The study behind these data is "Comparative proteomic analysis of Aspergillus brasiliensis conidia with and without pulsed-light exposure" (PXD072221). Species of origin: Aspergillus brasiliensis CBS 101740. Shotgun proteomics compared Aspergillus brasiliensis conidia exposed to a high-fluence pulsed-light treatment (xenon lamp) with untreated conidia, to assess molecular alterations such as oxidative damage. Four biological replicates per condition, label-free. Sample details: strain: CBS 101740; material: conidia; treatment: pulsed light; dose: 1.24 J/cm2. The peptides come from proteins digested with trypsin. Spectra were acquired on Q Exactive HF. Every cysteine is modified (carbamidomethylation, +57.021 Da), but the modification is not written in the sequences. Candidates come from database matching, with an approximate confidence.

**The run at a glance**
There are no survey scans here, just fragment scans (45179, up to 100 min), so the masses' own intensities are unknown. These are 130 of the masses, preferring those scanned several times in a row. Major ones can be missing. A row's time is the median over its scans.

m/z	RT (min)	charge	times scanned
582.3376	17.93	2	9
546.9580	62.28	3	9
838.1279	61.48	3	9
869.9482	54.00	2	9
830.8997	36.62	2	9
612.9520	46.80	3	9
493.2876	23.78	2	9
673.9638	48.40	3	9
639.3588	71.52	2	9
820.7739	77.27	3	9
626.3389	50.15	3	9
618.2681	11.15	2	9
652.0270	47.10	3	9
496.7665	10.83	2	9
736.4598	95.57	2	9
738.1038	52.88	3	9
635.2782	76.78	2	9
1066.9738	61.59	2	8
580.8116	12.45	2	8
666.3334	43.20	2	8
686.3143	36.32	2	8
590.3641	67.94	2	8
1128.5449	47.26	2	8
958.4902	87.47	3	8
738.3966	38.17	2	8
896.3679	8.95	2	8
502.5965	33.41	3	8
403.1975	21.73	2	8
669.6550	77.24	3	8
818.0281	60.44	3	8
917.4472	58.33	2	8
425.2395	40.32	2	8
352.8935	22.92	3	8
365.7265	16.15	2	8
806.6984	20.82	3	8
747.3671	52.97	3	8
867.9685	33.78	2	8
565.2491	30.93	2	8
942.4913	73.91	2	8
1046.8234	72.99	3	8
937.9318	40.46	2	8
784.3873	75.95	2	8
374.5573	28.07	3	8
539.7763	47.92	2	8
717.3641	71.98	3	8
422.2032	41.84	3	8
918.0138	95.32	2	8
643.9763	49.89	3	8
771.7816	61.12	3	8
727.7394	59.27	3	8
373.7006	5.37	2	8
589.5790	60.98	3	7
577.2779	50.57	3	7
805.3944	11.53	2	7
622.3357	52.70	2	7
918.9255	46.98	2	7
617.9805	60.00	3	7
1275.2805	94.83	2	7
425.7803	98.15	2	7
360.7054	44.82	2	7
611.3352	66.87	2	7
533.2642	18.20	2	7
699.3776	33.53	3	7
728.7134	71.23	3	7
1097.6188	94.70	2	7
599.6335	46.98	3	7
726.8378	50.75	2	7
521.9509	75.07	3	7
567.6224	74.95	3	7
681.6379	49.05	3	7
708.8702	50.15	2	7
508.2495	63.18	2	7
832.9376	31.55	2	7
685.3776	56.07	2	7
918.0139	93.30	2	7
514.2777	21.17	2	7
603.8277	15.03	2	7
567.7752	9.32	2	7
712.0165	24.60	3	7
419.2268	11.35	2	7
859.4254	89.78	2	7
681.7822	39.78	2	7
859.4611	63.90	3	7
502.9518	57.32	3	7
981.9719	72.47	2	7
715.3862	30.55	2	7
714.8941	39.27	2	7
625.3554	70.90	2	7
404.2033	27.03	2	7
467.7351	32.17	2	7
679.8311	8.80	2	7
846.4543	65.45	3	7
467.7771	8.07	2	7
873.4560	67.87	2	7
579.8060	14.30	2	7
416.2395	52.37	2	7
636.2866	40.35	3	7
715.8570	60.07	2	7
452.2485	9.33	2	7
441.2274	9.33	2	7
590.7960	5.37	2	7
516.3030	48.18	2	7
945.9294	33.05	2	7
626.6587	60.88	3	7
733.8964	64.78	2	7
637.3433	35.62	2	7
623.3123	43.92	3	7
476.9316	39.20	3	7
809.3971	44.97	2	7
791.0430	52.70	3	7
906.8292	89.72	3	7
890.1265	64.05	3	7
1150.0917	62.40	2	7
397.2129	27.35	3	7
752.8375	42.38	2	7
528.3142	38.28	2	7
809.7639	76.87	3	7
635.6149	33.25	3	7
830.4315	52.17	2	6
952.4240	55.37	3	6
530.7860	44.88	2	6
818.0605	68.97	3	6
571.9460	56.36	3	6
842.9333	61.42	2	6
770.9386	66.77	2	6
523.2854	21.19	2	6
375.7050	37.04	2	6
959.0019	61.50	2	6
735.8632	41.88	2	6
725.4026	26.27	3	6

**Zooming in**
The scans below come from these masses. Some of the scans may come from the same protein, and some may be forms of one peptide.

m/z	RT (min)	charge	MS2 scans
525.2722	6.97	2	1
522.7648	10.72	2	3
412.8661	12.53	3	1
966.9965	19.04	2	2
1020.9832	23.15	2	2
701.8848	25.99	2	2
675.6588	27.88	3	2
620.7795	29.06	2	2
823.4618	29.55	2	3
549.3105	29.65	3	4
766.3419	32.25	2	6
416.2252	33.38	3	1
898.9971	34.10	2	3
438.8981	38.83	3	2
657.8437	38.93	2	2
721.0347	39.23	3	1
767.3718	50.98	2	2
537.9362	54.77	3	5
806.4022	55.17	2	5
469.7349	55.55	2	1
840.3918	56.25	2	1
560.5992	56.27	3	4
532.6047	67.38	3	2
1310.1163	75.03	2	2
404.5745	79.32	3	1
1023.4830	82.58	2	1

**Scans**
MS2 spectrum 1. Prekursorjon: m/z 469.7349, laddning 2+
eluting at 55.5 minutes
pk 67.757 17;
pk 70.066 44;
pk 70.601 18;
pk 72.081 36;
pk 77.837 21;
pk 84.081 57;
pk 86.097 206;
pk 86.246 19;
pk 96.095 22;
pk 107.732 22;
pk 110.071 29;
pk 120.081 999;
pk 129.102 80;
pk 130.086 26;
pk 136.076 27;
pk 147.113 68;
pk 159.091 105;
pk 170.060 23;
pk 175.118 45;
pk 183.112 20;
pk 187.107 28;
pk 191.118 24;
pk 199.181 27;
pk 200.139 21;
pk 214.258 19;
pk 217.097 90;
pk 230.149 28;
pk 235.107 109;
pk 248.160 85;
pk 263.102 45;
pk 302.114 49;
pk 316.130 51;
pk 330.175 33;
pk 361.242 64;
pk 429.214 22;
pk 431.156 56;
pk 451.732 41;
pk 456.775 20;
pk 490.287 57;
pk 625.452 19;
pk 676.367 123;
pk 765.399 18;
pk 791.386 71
Ion assignments: y1 +K at 147.113; y2 +T at 248.160; y3 +L at 361.242; y4 +E at 490.287; y5 +W at 676.367; y6 +D at 791.386; b2 +FD at 263.102; y1-18 at 129.102; y1-17 at 130.086; y2-18 at 230.149; y5-17^2 at 330.175; a2 at 235.107; DW internal at 302.114; WE internal at 316.130; WEL internal at 429.214; DWE internal at 431.156; immonium K-17 at 84.081; immonium L/I at 86.097; immonium F at 120.081; immonium W at 159.091
First choice: FDWELTK (0.99)

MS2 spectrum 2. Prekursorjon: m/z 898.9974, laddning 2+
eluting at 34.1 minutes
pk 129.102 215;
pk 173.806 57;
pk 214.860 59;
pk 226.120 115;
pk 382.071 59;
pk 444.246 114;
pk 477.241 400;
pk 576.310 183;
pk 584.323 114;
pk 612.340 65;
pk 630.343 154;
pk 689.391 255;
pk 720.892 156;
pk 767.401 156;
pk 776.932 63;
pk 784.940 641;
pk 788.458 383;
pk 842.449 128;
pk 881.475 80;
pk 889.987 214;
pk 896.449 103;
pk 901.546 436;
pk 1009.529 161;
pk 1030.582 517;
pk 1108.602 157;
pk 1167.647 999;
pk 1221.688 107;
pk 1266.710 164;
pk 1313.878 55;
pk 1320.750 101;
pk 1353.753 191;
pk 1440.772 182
Ion assignments: y5 at 477.241; y6 +V at 576.310; y7 +L at 689.391; y8 +V at 788.458; y9 +I at 901.546; y10 +E at 1030.582; y11 +H at 1167.647; y11^2 at 584.323; y12 +V at 1266.710; y13 +S at 1353.753; y14 +S at 1440.772; y14^2 at 720.892; y15^2 +K at 784.940; y16^2 +D at 842.449; b4 at 444.246; b6 +SV at 630.343; b7 +H at 767.401; b8 +E at 896.449; b9 +I at 1009.529; b10 +V at 1108.602; b11 +L at 1221.688; b12 +V at 1320.750; b6-18 at 612.340; precursor-18^2 at 889.987
First choice: IDKSSVHEIVLVGGSTR (0.99)

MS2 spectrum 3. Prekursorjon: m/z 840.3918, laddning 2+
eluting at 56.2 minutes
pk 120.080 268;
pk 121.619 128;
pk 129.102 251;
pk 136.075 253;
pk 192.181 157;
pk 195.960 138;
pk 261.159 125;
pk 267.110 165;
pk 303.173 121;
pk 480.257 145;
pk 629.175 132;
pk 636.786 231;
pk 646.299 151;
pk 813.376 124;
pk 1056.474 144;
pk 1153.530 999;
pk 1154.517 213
Ion assignments: y4 at 480.257; y7 +FAD at 813.376; y9 +DQ at 1056.474; y10 +P at 1153.530; b2 +FL at 261.159; y11-18^2 at 636.786; EH internal at 267.110; immonium F at 120.080
First choice: FLEHPDQFADAFSR (0.90)

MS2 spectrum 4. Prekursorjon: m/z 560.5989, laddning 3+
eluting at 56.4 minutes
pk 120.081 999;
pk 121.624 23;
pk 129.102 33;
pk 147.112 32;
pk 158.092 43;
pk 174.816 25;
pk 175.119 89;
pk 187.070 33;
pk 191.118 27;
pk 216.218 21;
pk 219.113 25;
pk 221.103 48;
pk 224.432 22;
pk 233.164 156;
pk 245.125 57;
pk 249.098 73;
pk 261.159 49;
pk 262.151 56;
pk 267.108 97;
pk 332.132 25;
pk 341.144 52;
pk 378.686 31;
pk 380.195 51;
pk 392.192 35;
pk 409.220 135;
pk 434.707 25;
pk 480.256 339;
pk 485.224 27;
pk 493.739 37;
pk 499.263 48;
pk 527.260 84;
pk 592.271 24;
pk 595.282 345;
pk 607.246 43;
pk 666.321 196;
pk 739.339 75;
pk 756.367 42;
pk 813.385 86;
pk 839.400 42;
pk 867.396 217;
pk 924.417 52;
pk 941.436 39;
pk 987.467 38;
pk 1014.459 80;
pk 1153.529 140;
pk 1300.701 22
Same neutral mass as scan 3, at another charge and at about the same time. The peaks in common include scan 3's b2, y4, y7 and y10.
Ion assignments: y1 +R at 175.119; y2 +S at 262.151; y3 +F at 409.220; y4 +A at 480.256; y5 +D at 595.282; y6 +A at 666.321; y7 +F at 813.385; y8 +Q at 941.436; y10 +PD at 1153.529; b2 +FL at 261.159; b4 +EH at 527.260; b6 +PD at 739.339; b7 +Q at 867.396; b8 +F at 1014.459; y1-17 at 158.092; y2-17 at 245.125; y3-17 at 392.192; y8-17 at 924.417; a2 at 233.164; a4 at 499.263; a7 at 839.400; AD internal at 187.070; FA-28 internal at 191.118; FA internal at 219.113; EH-18 internal at 249.098; EH internal at 267.108; PDQ internal at 341.144; LEH internal at 380.195; immonium F at 120.081
First choice: FLEHPDQFADAFSR (0.99)

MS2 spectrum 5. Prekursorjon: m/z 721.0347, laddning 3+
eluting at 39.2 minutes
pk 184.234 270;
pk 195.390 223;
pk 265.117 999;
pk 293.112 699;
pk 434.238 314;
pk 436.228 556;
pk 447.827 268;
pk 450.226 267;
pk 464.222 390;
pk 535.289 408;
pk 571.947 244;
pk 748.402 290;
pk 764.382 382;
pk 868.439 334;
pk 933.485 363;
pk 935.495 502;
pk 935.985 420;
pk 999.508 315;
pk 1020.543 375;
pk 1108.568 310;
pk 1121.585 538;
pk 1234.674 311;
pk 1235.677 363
Ion assignments: y3 +WTK at 434.238; y4 +T at 535.289; y9 at 1020.543; y10 +T at 1121.585; y11 +I at 1234.674; y19^2 at 999.508; b2 +YE at 293.112; b9^2 at 464.222; b15^2 at 764.382; a2 at 265.117; y11 iso1 at 1235.677
First choice: YESGKGPHAITSGIEVTWTK (0.90)

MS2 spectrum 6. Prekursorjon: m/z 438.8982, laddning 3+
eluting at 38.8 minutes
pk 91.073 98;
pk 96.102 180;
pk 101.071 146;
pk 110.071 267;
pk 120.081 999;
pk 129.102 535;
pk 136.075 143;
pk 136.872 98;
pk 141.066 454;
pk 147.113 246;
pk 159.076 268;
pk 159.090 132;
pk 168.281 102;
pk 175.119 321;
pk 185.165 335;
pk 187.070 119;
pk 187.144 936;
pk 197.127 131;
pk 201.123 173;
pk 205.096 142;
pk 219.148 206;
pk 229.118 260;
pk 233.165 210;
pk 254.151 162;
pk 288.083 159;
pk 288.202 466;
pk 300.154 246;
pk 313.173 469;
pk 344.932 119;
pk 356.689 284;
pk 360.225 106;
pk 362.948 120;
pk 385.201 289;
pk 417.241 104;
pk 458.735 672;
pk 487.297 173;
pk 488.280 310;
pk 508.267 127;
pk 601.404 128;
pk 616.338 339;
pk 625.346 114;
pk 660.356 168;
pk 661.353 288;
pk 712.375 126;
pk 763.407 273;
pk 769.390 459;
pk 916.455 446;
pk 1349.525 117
Ion assignments: y1 +R at 175.119; y2 +L at 288.202; y3 +E at 417.241; y4 +A at 488.280; y5 +H at 625.346; y5^2 at 313.173; y6 +S at 712.375; y6^2 at 356.689; y7 +G at 769.390; y7^2 at 385.201; y8 +F at 916.455; y8^2 at 458.735; y9^2 +V at 508.267; b2 +AD at 187.070; b3 +L at 300.154; a2 at 159.076; DL-28 internal at 201.123; FG internal at 205.096; DL internal at 229.118; LVF internal at 360.225; immonium H at 110.071; immonium F at 120.081
First choice: ADLVFGSHAELR (0.99)

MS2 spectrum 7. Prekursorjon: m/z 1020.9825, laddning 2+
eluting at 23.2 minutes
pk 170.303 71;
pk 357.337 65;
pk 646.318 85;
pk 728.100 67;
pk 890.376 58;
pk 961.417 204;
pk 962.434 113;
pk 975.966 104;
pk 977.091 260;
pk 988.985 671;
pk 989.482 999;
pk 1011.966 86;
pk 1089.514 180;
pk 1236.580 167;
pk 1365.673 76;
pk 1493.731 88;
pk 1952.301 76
Ion assignments: y6 at 646.318; y8 +ED at 890.376; y9 +A at 961.417; y10 +K at 1089.514; y11 +F at 1236.580; y13 +EK at 1493.731; precursor-64^2 at 988.985; precursor-18^2 at 1011.966; precursor-64^2 iso1 at 989.482
First choice: M(ox)LSEAEKFKAEDEAEAAR (0.90)

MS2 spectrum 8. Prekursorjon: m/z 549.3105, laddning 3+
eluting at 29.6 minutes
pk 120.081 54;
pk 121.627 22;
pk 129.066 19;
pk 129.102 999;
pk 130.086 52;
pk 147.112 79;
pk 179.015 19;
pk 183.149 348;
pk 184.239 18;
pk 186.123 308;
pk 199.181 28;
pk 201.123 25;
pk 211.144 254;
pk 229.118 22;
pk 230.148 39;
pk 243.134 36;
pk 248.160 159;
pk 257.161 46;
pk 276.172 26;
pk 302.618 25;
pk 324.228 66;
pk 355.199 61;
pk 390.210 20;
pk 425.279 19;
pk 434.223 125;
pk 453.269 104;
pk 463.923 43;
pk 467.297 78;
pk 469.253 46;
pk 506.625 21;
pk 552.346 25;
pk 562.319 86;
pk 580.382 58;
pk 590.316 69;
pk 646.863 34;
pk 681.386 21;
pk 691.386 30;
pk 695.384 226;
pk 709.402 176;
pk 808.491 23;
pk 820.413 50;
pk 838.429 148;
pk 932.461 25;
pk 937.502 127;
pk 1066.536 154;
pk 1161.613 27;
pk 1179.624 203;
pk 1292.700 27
Ion assignments: y1 +K at 147.112; y2 +T at 248.160; y4 +GE at 434.223; y5 +K at 562.319; y6^2 +F at 355.199; y7 +E at 838.429; y8 +V at 937.502; y8^2 at 469.253; y9 +E at 1066.536; y10 +I at 1179.624; y10^2 at 590.316; y11 +I at 1292.700; y11^2 at 646.863; y12^2 +P at 695.384; y12^3 at 463.923; y13^3 +K at 506.625; b2 +AG at 129.066; b3 +K at 257.161; b5 +PI at 467.297; b6 +I at 580.382; b8 +EV at 808.491; y1-18 at 129.102; y1-17 at 130.086; y2-18 at 230.148; y7-18 at 820.413; y10-18 at 1161.613; b3-18^2 at 120.081; PI-28 internal at 183.149; GK internal at 186.123; EV-28 internal at 201.123; PI internal at 211.144; EV internal at 229.118; IE internal at 243.134; FK internal at 276.172; PII internal at 324.228; PIIE internal at 453.269; PIIEVE internal at 681.386
First choice: AGKPIIEVEFKGETK (0.99)

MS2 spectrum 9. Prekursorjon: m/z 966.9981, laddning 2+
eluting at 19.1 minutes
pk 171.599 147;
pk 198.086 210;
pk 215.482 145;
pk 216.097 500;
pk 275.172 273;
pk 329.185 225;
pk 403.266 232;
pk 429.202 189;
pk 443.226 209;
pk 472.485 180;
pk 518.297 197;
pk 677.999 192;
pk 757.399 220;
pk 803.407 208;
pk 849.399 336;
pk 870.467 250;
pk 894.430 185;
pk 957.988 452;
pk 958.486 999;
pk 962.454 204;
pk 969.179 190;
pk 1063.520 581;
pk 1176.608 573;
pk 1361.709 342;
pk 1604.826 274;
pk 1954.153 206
Ion assignments: y2 +QK at 275.172; y3 +K at 403.266; y4 +D at 518.297; y7 +SDE at 849.399; y9 +TI at 1063.520; y10 +L at 1176.608; y12 +GK at 1361.709; y14 +NE at 1604.826; b2 +NT at 216.097; b3 +I at 329.185; b4 +N at 443.226; b7 +EGK at 757.399; b8 +L at 870.467; b2-18 at 198.086; precursor-18^2 at 957.988; precursor-17^2 at 958.486
First choice: NTINEGKLTISDEDKQK (0.99)

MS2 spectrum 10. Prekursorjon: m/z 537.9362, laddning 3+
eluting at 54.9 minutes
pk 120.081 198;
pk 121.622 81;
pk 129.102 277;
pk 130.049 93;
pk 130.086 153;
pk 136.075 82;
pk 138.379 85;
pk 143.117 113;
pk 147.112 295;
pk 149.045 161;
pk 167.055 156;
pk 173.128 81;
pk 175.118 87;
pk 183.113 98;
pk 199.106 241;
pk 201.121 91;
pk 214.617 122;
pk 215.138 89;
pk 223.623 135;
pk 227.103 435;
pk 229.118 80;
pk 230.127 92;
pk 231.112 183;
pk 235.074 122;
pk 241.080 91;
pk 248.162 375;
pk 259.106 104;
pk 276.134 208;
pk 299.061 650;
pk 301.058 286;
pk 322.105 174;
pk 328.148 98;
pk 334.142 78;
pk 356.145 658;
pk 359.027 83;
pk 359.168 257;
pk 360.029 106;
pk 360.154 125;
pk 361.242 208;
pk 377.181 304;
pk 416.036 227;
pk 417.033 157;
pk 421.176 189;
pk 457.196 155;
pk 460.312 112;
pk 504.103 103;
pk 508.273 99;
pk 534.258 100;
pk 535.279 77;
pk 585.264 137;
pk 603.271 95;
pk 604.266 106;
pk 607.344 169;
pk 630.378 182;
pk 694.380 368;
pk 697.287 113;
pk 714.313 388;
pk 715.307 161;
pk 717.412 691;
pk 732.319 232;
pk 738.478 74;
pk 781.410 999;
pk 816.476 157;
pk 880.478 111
Ion assignments: y1 +K at 147.112; y2 +T at 248.162; y3 +L at 361.242; y4 +V at 460.312; y5 +M(ox) at 607.344; y6 +S at 694.380; y7 +S at 781.410; y8 +V at 880.478; b2 +QF at 276.134; b3 +T at 377.181; b5 +PE at 603.271; b6 +E at 732.319; y1-18 at 129.102; y1-17 at 130.086; y6-64 at 630.378; y7-64 at 717.412; y8-64 at 816.476; b2-17 at 259.106; b3-18 at 359.168; b3-17 at 360.154; b5-18 at 585.264; b6-18 at 714.313; SSM(ox) internal at 322.105; TPE internal at 328.148; SM(ox)V internal at 334.142; PEE internal at 356.145; VSSM(ox) internal at 421.176; immonium F at 120.081
First choice: QFTPEEVSSM(ox)VLTK (0.99)

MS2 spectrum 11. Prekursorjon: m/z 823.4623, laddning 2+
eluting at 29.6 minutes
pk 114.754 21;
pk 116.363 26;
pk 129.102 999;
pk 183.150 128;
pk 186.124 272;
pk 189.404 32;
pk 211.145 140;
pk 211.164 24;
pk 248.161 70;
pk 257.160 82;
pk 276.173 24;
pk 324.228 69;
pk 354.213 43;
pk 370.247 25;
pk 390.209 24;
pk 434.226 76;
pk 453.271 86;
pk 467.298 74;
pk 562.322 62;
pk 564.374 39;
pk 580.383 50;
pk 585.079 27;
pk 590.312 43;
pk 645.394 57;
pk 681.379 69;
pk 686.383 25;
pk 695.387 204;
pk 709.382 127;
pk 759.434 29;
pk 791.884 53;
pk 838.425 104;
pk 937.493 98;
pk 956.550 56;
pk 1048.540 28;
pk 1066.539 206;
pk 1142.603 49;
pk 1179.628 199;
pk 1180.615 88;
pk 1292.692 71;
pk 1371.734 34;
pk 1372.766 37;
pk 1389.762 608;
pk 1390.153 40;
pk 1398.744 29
Same neutral mass as scan 8, at another charge and at about the same time. The peaks in common include that scan's y5, y7, y8, y9, y10, y10^2, y11 and y12^2.
Ion assignments: y2 +TK at 248.161; y4 +GE at 434.226; y5 +K at 562.322; y6 +F at 709.382; y7 +E at 838.425; y8 +V at 937.493; y9 +E at 1066.539; y10 +I at 1179.628; y10^2 at 590.312; y11 +I at 1292.692; y12 +P at 1389.762; y12^2 at 695.387; y13^2 +K at 759.434; b3 +AGK at 257.160; b4 +P at 354.213; b5 +I at 467.298; b6 +I at 580.383; b13 at 1398.744; y1-18 at 129.102; y9-18 at 1048.540; y12-18 at 1371.734; y12-18^2 at 686.383; PI-28 internal at 183.150; GK internal at 186.124; PI internal at 211.145; FK internal at 276.173; PII internal at 324.228; PIIE internal at 453.271; PIIEVE internal at 681.379
First choice: AGKPIIEVEFKGETK (0.99)

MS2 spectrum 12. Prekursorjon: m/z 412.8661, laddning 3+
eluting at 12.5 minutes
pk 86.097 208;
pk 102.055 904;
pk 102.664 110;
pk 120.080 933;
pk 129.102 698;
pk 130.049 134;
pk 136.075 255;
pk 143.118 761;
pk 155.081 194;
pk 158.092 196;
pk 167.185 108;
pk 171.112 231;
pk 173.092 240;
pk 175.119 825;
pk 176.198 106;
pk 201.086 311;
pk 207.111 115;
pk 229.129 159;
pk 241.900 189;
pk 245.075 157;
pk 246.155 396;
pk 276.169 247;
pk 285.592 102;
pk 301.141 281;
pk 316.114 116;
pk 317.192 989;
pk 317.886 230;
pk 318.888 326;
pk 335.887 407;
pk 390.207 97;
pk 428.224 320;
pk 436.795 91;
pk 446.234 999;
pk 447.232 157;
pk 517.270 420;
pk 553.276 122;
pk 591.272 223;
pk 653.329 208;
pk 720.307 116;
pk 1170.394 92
Ion assignments: y1 +R at 175.119; y2 +A at 246.155; y3 +A at 317.192; y4 +E at 446.234; y5 +A at 517.270; b2 +FK at 276.169; b5 +AED at 591.272; y1-17 at 158.092; y2-17 at 229.129; y4-18 at 428.224; AE-28 internal at 173.092; AE internal at 201.086; ED internal at 245.075; AED internal at 316.114; immonium E at 102.055; immonium F at 120.080
First choice: FKAEDEAEAAR (0.98)

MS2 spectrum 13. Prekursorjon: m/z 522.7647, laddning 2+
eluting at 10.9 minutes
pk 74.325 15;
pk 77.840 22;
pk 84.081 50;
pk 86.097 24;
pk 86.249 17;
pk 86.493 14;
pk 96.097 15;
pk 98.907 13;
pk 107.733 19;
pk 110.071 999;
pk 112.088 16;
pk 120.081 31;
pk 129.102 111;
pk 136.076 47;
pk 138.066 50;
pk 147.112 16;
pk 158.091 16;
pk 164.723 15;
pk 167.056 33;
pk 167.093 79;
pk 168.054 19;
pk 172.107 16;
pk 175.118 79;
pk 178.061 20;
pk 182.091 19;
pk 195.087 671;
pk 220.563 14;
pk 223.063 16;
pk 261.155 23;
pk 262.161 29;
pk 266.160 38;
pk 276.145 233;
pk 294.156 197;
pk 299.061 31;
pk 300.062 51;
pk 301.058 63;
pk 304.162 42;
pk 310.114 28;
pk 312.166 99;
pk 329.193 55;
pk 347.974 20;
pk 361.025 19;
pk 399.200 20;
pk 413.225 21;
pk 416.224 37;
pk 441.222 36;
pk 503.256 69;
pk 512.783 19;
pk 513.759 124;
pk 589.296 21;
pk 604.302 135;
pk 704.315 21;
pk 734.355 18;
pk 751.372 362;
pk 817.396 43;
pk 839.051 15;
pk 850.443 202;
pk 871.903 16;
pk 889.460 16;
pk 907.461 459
Ion assignments: y1 +R at 175.118; y3 +PG at 329.193; y4 +S at 416.224; y5 +S at 503.256; y6 +T at 604.302; y7 +F at 751.372; y8 +V at 850.443; y9 +G at 907.461; b2 +HG at 195.087; b3 +V at 294.156; b4 +F at 441.222; y1-17 at 158.091; y3-17 at 312.166; y4-17 at 399.200; b3-18 at 276.145; a2 at 167.093; a3 at 266.160; a4 at 413.225; precursor-18^2 at 513.759; GVF internal at 304.162; immonium H at 110.071; immonium R-17 at 112.088; immonium F at 120.081
First choice: HGVFTSSPGR (0.99)

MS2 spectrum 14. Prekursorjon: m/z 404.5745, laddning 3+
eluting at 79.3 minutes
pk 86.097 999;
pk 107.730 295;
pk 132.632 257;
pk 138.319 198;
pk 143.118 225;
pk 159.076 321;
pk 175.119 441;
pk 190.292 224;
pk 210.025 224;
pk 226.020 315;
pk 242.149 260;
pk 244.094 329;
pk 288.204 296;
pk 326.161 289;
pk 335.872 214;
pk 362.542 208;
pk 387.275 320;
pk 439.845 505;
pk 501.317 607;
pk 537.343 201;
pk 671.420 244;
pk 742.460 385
Ion assignments: y1 +R at 175.119; y2 +L at 288.204; y3 +V at 387.275; y4 +N at 501.317; y6 +GL at 671.420; y7 +A at 742.460; b3 +DAG at 244.094; a2 at 159.076; AGL internal at 242.149; immonium L/I at 86.097
First choice: DAGLIAGLNVLR (0.99)

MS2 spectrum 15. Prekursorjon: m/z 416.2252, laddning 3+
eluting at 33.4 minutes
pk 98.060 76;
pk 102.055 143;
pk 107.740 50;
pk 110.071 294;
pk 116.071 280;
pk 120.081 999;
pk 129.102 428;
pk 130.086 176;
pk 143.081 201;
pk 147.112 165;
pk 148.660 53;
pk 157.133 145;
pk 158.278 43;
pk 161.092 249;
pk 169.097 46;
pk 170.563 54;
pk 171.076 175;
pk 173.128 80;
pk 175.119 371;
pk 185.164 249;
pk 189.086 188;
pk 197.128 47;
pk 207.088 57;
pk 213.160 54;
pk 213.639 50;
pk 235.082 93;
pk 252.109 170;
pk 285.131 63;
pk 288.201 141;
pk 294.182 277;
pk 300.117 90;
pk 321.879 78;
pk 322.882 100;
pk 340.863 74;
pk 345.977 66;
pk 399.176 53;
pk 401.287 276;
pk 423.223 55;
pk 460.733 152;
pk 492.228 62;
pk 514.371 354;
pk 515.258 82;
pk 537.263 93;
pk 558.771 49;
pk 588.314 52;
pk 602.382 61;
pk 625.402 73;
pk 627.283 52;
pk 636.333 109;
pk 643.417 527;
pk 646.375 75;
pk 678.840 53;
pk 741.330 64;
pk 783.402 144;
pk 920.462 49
Ion assignments: y1 +K at 147.112; y2 +F at 294.182; y3 +E at 423.223; y4 +N at 537.263; y5 +V at 636.333; y6 +F at 783.402; y7 +H at 920.462; y7^2 at 460.733; b2 +LV at 213.160; y1-18 at 129.102; y1-17 at 130.086; y9-17^2 at 558.771; a2 at 185.164; NHF internal at 399.176; immonium E at 102.055; immonium H at 110.071; immonium F at 120.081
First choice: LVNHFVNEFK (0.99)

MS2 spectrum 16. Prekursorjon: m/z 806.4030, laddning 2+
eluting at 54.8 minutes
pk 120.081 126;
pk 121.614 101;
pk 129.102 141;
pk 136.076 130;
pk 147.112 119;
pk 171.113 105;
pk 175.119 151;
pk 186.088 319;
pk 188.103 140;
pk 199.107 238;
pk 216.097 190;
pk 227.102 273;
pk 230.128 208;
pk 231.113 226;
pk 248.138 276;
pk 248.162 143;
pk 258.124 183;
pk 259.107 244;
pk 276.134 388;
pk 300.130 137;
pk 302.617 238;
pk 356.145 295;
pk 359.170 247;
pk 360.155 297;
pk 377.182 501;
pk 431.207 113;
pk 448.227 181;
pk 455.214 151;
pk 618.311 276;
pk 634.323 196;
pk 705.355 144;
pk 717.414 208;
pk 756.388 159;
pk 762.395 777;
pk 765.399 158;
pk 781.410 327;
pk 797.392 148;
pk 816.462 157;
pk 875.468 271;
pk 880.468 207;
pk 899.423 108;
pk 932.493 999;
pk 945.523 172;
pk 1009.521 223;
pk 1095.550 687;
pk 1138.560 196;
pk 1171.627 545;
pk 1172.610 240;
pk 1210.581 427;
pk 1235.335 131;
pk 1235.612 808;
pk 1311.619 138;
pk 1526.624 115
The same neutral mass as scan 10, at another charge and at about the same time. Shared peaks include scan 10's b2, b3, y1, y2, y7 and y8.
Ion assignments: y1 +K at 147.112; y2 +T at 248.162; y7 at 781.410; y8 +V at 880.468; y9 +E at 1009.521; y10 +E at 1138.560; y11 +P at 1235.612; y11^2 at 618.311; b2 +QF at 276.134; b3 +T at 377.182; y1-18 at 129.102; y7-64 at 717.414; y9-64 at 945.523; b2-18 at 258.124; b2-17 at 259.107; b3-18 at 359.170; b3-17 at 360.155; a2 at 248.138; precursor-18^2 at 797.392; PEE internal at 356.145; PEEV internal at 455.214; immonium F at 120.081
First choice: QFTPEEVSSM(ox)VLTK (0.99)
Another precursor seems to contribute: ANNTDYGLGASVWSR [z=2] - y1 at 175.119; b2 at 186.088; b3 at 300.130; y3 at 448.227; y8 at 875.468; y9 at 932.493; y10 at 1095.550; y11 at 1210.581

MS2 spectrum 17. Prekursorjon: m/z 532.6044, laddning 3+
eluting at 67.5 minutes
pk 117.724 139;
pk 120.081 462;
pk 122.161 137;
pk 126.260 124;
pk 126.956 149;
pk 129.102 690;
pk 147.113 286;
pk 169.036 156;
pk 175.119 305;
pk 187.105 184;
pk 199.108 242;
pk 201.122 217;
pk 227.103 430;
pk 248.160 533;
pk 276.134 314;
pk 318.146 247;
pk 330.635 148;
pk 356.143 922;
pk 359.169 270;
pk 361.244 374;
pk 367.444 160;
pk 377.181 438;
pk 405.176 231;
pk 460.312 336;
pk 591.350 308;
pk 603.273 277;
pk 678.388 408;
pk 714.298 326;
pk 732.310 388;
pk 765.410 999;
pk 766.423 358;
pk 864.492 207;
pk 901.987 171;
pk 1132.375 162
Against scan 10, this peptide measures about 16.00 Da lighter. Shared peaks include that scan's b2, b3, b5, b6, y1, y2, y3 and y4. Moved by the same mass: that scan's y5 to 591.350, y6 to 678.388, y7 to 765.410, y8 to 864.492.
Ion assignments: y1 +K at 147.113; y2 +T at 248.160; y3 +L at 361.244; y4 +V at 460.312; y5 +M at 591.350; y6 +S at 678.388; y7 +S at 765.410; y8 +V at 864.492; b2 +QF at 276.134; b3 +T at 377.181; b5 +PE at 603.273; b6 +E at 732.310; y1-18 at 129.102; b3-18 at 359.169; b6-18 at 714.298; VS internal at 187.105; TP internal at 199.108; PE internal at 227.103; SMV internal at 318.146; PEE internal at 356.143; immonium F at 120.081
First choice: QFTPEEVSSMVLTK (0.99)

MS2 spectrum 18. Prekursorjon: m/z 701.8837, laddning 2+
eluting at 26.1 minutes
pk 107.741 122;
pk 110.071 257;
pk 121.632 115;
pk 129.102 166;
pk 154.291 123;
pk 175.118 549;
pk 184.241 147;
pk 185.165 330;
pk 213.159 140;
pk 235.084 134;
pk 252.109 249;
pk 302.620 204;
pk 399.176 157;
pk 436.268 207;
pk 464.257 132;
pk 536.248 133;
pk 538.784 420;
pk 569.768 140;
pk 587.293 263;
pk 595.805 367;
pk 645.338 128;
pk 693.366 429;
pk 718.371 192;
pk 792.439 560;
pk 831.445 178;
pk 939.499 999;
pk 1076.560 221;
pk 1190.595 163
Against scan 15, the neutral mass is about 156.10 Da heavier. The peaks in common include scan 15's b2. Moved by the same mass, divided by the ion's charge: scan 15's y4 to 693.366 (y5 here), y5 to 792.439 (y6 here), y6 to 939.499 (y7 here), y7 to 1076.560 (y8 here), y7^2 to 538.784 (y8^2 here).
Ion assignments: y1 +R at 175.118; y5 at 693.366; y6 +V at 792.439; y7 +F at 939.499; y8 +H at 1076.560; y8^2 at 538.784; y9 +N at 1190.595; y9^2 at 595.805; y10^2 +V at 645.338; b2 +LV at 213.159; b4 +NH at 464.257; y9-17^2 at 587.293; a2 at 185.165; a4 at 436.268; NH internal at 252.109; NHF internal at 399.176; immonium H at 110.071
First choice: LVNHFVNEFKR (0.99)

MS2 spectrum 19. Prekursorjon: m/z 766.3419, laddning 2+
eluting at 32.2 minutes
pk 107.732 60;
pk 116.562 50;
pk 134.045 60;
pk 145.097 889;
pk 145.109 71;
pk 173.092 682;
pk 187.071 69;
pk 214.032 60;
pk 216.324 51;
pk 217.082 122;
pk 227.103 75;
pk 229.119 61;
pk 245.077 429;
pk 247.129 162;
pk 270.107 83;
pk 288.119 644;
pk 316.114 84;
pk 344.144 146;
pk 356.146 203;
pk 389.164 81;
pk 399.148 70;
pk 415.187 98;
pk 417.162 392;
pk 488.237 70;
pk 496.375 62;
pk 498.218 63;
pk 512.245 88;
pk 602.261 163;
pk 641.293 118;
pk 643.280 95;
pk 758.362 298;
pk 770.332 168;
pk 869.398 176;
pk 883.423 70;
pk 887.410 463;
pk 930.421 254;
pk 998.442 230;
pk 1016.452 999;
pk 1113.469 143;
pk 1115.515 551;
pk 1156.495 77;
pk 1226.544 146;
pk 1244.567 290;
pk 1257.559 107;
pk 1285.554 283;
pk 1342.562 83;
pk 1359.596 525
Ion assignments: y1 +D at 134.045; y2 +L at 247.129; y5 +PEE at 602.261; y6 +R at 758.362; y7 +E at 887.410; y8 +E at 1016.452; y9 +V at 1115.515; y10 +E at 1244.567; y11 +D at 1359.596; b2 +TA at 173.092; b3 +D at 288.119; b4 +E at 417.162; b8 at 930.421; b10 +PE at 1156.495; b11 +E at 1285.554; b11^2 at 643.280; y2-18 at 229.119; y7-18 at 869.398; y8-18 at 998.442; y10-18 at 1226.544; y11-17 at 1342.562; b3-18 at 270.107; b4-18 at 399.148; b5-18 at 498.218; a2 at 145.097; a4 at 389.164; a11 at 1257.559; AD internal at 187.071; DE-28 internal at 217.082; PE internal at 227.103; DE internal at 245.077; ADE internal at 316.114; DEV internal at 344.144; PEE internal at 356.146; EERP internal at 512.245
First choice: TADEVEERPEELD (0.99)

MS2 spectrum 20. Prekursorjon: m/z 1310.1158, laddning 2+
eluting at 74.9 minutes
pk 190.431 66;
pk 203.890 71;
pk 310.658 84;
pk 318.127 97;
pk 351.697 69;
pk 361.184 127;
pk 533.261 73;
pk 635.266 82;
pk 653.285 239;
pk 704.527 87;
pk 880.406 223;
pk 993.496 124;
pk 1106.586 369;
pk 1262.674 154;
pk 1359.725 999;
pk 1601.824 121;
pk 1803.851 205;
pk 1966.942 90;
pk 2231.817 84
Ion assignments: y3 +GER at 361.184; y7 at 880.406; y8 +I at 993.496; y9 +L at 1106.586; y11 +GV at 1262.674; y12 +P at 1359.725; y14 +NQ at 1601.824; b3 +SET at 318.127; b6 +FST at 653.285; b18 at 1966.942; b6-18 at 635.266
First choice: SETFSTYSDNQPGVLIQVYEGER (0.90)

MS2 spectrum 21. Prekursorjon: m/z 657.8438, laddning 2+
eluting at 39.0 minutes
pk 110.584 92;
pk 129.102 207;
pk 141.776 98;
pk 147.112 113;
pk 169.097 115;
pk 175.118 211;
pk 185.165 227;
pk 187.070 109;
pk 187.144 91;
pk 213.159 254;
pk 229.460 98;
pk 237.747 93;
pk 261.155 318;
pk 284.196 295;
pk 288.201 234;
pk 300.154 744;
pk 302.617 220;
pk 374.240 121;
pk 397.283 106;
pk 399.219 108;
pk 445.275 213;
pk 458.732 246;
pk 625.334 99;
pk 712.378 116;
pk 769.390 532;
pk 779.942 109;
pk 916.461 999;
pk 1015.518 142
Same neutral mass as scan 6, in a different charge state and at about the same time. Shared peaks include scan 6's b2, b3, y1, y2, y5, y7, y8 and y8^2.
Ion assignments: y1 +R at 175.118; y2 +L at 288.201; y5 +HAE at 625.334; y7 +GS at 769.390; y8 +F at 916.461; y8^2 at 458.732; y9 +V at 1015.518; b2 +AD at 187.070; b3 +L at 300.154; b4 +V at 399.219; LV-28 internal at 185.165; LV internal at 213.159
First choice: ADLVFGSHAELR (0.99)

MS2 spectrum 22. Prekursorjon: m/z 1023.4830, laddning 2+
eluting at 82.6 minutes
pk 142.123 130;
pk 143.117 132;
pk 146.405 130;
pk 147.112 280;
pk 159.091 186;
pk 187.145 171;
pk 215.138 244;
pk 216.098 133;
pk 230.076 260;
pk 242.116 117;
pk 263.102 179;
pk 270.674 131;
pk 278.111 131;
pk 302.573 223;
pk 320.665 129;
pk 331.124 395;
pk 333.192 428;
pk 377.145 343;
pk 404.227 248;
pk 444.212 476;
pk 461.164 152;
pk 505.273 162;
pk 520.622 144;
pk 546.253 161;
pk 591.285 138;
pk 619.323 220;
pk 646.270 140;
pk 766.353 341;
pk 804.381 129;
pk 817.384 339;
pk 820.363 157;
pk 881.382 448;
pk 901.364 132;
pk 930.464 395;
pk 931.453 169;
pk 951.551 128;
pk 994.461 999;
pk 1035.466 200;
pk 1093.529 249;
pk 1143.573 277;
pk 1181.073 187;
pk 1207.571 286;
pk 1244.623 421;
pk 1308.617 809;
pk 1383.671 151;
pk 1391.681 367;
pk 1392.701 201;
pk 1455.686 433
Ion assignments: y1 +K at 147.112; y2 +W at 333.192; y3 +A at 404.227; y4 +T at 505.273; y5 +N at 619.323; y6 +M(ox) at 766.353; y7 +D at 881.382; y8 +L at 994.461; y9 +V at 1093.529; y10 +N at 1207.571; y11 +T at 1308.617; y12 +F at 1455.686; b2 +LT at 215.138; b4 +ND at 444.212; y7-64 at 817.384; y8-64 at 930.464; y10-64 at 1143.573; y11-64 at 1244.623; b9-17 at 1035.466; a2 at 187.145; TN internal at 216.098; ND internal at 230.076; DF internal at 263.102; TND internal at 331.124; NDF internal at 377.145; immonium W at 159.091
First choice: LTNDFFTNVLDM(ox)NTAWK (0.99)

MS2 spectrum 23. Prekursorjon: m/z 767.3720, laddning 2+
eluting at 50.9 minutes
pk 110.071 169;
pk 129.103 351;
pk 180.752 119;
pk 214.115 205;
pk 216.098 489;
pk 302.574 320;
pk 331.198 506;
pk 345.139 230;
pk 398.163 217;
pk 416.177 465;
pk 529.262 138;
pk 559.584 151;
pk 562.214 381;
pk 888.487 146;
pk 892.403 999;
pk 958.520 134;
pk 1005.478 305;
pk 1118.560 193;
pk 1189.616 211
Ion assignments: y3 +PSK at 331.198; y8 at 892.403; y9 +I at 1005.478; y10 +I at 1118.560; y11 +A at 1189.616; b2 +NT at 216.098; b3 +E at 345.139; b4 +A at 416.177; b5 +I at 529.262; y1-18 at 129.103; b4-18 at 398.163; PDAYD internal at 562.214
First choice: NTEAIIPDAYDPSK (0.90)

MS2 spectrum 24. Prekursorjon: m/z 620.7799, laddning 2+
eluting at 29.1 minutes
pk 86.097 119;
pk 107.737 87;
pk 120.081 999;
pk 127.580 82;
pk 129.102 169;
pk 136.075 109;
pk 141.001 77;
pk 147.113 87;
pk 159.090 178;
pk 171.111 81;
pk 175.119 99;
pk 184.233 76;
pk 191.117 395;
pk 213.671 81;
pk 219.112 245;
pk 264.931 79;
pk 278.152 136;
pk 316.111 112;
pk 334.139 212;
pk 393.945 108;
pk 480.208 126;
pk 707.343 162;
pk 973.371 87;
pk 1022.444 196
Ion assignments: y1 +K at 147.113; y2 +M at 278.152; y4 +SD at 480.208; y6 +VQ at 707.343; y9 +DAE at 1022.444; b2 +FA at 219.112; b3 +D at 334.139; y1-18 at 129.102; a2 at 191.117; DAE internal at 316.111; immonium F at 120.081
First choice: FADAEVQSDMK (0.99)

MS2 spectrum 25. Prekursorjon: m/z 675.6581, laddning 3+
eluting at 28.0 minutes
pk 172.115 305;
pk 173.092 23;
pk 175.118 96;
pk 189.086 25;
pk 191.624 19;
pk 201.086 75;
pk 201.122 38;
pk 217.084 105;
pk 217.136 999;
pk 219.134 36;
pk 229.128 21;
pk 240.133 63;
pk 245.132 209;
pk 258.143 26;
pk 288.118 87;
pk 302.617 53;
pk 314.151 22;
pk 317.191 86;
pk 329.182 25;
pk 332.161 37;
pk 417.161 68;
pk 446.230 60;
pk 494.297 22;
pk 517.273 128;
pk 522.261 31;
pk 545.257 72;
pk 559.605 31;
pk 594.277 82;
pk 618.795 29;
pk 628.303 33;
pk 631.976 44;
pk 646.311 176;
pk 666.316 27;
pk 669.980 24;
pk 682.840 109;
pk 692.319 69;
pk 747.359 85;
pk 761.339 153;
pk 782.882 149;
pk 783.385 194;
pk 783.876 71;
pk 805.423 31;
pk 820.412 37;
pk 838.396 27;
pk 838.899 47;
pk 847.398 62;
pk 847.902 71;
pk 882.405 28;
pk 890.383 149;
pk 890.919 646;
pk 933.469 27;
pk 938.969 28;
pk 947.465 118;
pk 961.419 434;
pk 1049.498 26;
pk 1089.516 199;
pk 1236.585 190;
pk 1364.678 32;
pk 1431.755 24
Relative to scan 7, this peptide measures about 16.00 Da lighter. The peaks in common include that scan's y6, y8, y9, y10 and y11.
Ion assignments: y1 +R at 175.118; y3 +AA at 317.191; y4 +E at 446.230; y5 +A at 517.273; y6 +E at 646.311; y7 +D at 761.339; y8 +E at 890.383; y9 +A at 961.419; y10 +K at 1089.516; y10^2 at 545.257; y11 +F at 1236.585; y11^2 at 618.795; y12 +K at 1364.678; y12^2 at 682.840; y13^2 +E at 747.359; y14^2 +A at 782.882; y15^2 +E at 847.398; y16^2 +S at 890.919; y16^3 at 594.277; y17^2 +L at 947.465; y17^3 at 631.976; b2 +ML at 245.132; b3 +S at 332.161; y2-17 at 229.128; y6-18 at 628.303; y15-18^2 at 838.396; y15-17^2 at 838.899; y16-17^2 at 882.405; b3-18 at 314.151; a2 at 217.136; precursor-17^3 at 669.980; EA-28 internal at 173.092; EA internal at 201.086; LS internal at 201.122; EK-18 internal at 240.133; EK internal at 258.143; SEA internal at 288.118; AEK internal at 329.182; SEAE internal at 417.161; y14^2 iso1 at 783.385; y15^2 iso1 at 847.902
First choice: MLSEAEKFKAEDEAEAAR (0.99)

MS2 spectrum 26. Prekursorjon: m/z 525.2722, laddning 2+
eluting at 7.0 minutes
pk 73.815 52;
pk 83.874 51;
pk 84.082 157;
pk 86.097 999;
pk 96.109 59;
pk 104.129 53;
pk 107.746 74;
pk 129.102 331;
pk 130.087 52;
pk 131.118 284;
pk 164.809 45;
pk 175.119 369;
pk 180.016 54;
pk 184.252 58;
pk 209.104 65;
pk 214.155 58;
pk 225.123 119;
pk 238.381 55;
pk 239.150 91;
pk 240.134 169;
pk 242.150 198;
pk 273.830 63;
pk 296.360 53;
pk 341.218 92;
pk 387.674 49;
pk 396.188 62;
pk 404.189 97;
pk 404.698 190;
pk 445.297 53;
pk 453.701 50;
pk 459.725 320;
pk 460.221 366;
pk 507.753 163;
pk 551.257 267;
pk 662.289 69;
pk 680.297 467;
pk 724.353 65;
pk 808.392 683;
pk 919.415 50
Ion assignments: y1 +R at 175.119; y3 +ND at 404.189; y4 +F at 551.257; y5 +E at 680.297; y6 +K at 808.392; y6^2 at 404.698; b2 +IQ at 242.150; y5-18 at 662.289; y6-17^2 at 396.188; y7-17 at 919.415; y7-18^2 at 459.725; y7-17^2 at 460.221; b2-17 at 225.123; a2 at 214.155; immonium K-17 at 84.082; immonium L/I at 86.097
First choice: IQKEFNDR (0.99)

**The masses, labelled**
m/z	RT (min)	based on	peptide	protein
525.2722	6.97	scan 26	IQKEFNDR	katG
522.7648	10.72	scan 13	HGVFTSSPGR	katG
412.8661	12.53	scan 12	FKAEDEAEAAR	Endoplasmic reticulum chaperone BIP (A0A1L9UND1)
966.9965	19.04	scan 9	NTINEGKLTISDEDKQK	Endoplasmic reticulum chaperone BIP (A0A1L9UND1)
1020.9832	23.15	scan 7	M(ox)LSEAEKFKAEDEAEAAR	Endoplasmic reticulum chaperone BIP (A0A1L9UND1)
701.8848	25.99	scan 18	LVNHFVNEFKR	Endoplasmic reticulum chaperone BIP (A0A1L9UND1)
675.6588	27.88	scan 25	MLSEAEKFKAEDEAEAAR	Endoplasmic reticulum chaperone BIP (A0A1L9UND1)
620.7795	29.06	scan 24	FADAEVQSDMK	Endoplasmic reticulum chaperone BIP (A0A1L9UND1)
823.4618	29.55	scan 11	AGKPIIEVEFKGETK	Endoplasmic reticulum chaperone BIP (A0A1L9UND1)
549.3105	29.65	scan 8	AGKPIIEVEFKGETK	Endoplasmic reticulum chaperone BIP (A0A1L9UND1)
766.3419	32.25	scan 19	TADEVEERPEELD	Endoplasmic reticulum chaperone BIP (A0A1L9UND1)
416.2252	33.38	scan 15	LVNHFVNEFK	Endoplasmic reticulum chaperone BIP (A0A1L9UND1)
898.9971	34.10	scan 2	IDKSSVHEIVLVGGSTR	Endoplasmic reticulum chaperone BIP (A0A1L9UND1)
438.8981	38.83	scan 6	ADLVFGSHAELR	katG
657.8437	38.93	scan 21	ADLVFGSHAELR	katG
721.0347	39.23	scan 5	YESGKGPHAITSGIEVTWTK	katG
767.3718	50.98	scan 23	NTEAIIPDAYDPSK	katG
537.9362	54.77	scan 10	QFTPEEVSSM(ox)VLTK	Endoplasmic reticulum chaperone BIP (A0A1L9UND1)
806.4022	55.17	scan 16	QFTPEEVSSM(ox)VLTK	Endoplasmic reticulum chaperone BIP (A0A1L9UND1)
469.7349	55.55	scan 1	FDWELTK	katG
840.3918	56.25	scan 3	FLEHPDQFADAFSR	katG
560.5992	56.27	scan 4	FLEHPDQFADAFSR	katG
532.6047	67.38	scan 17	QFTPEEVSSMVLTK	Endoplasmic reticulum chaperone BIP (A0A1L9UND1)
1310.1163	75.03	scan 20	SETFSTYSDNQPGVLIQVYEGER	Endoplasmic reticulum chaperone BIP (A0A1L9UND1)
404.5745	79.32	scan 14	DAGLIAGLNVLR	Endoplasmic reticulum chaperone BIP (A0A1L9UND1)
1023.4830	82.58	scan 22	LTNDFFTNVLDM(ox)NTAWK	katG

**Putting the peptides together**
- Scans 1, 3, 4, 5, 6, 13, 21, 22, 23 and 26: 8 peptides of Catalase-peroxidase (katG, A0A1L9UU10). These scans cover residues 317-336, 352-358, 370-383, 409-422, 535-542, 655-681 and 707-718 of its 763 residues.
- Scans 2, 7, 8, 9, 10, 11, 12, 14, 15, 16, 17, 18, 19, 20, 24 and 25: 12 peptides of Endoplasmic reticulum chaperone BIP (ASPBRDRAFT_54786, A0A1L9UND1). These scans cover residues 76-86, 96-124, 158-169, 235-245, 324-340, 423-445, 516-533, 549-565 and 625-637 of its 637 residues.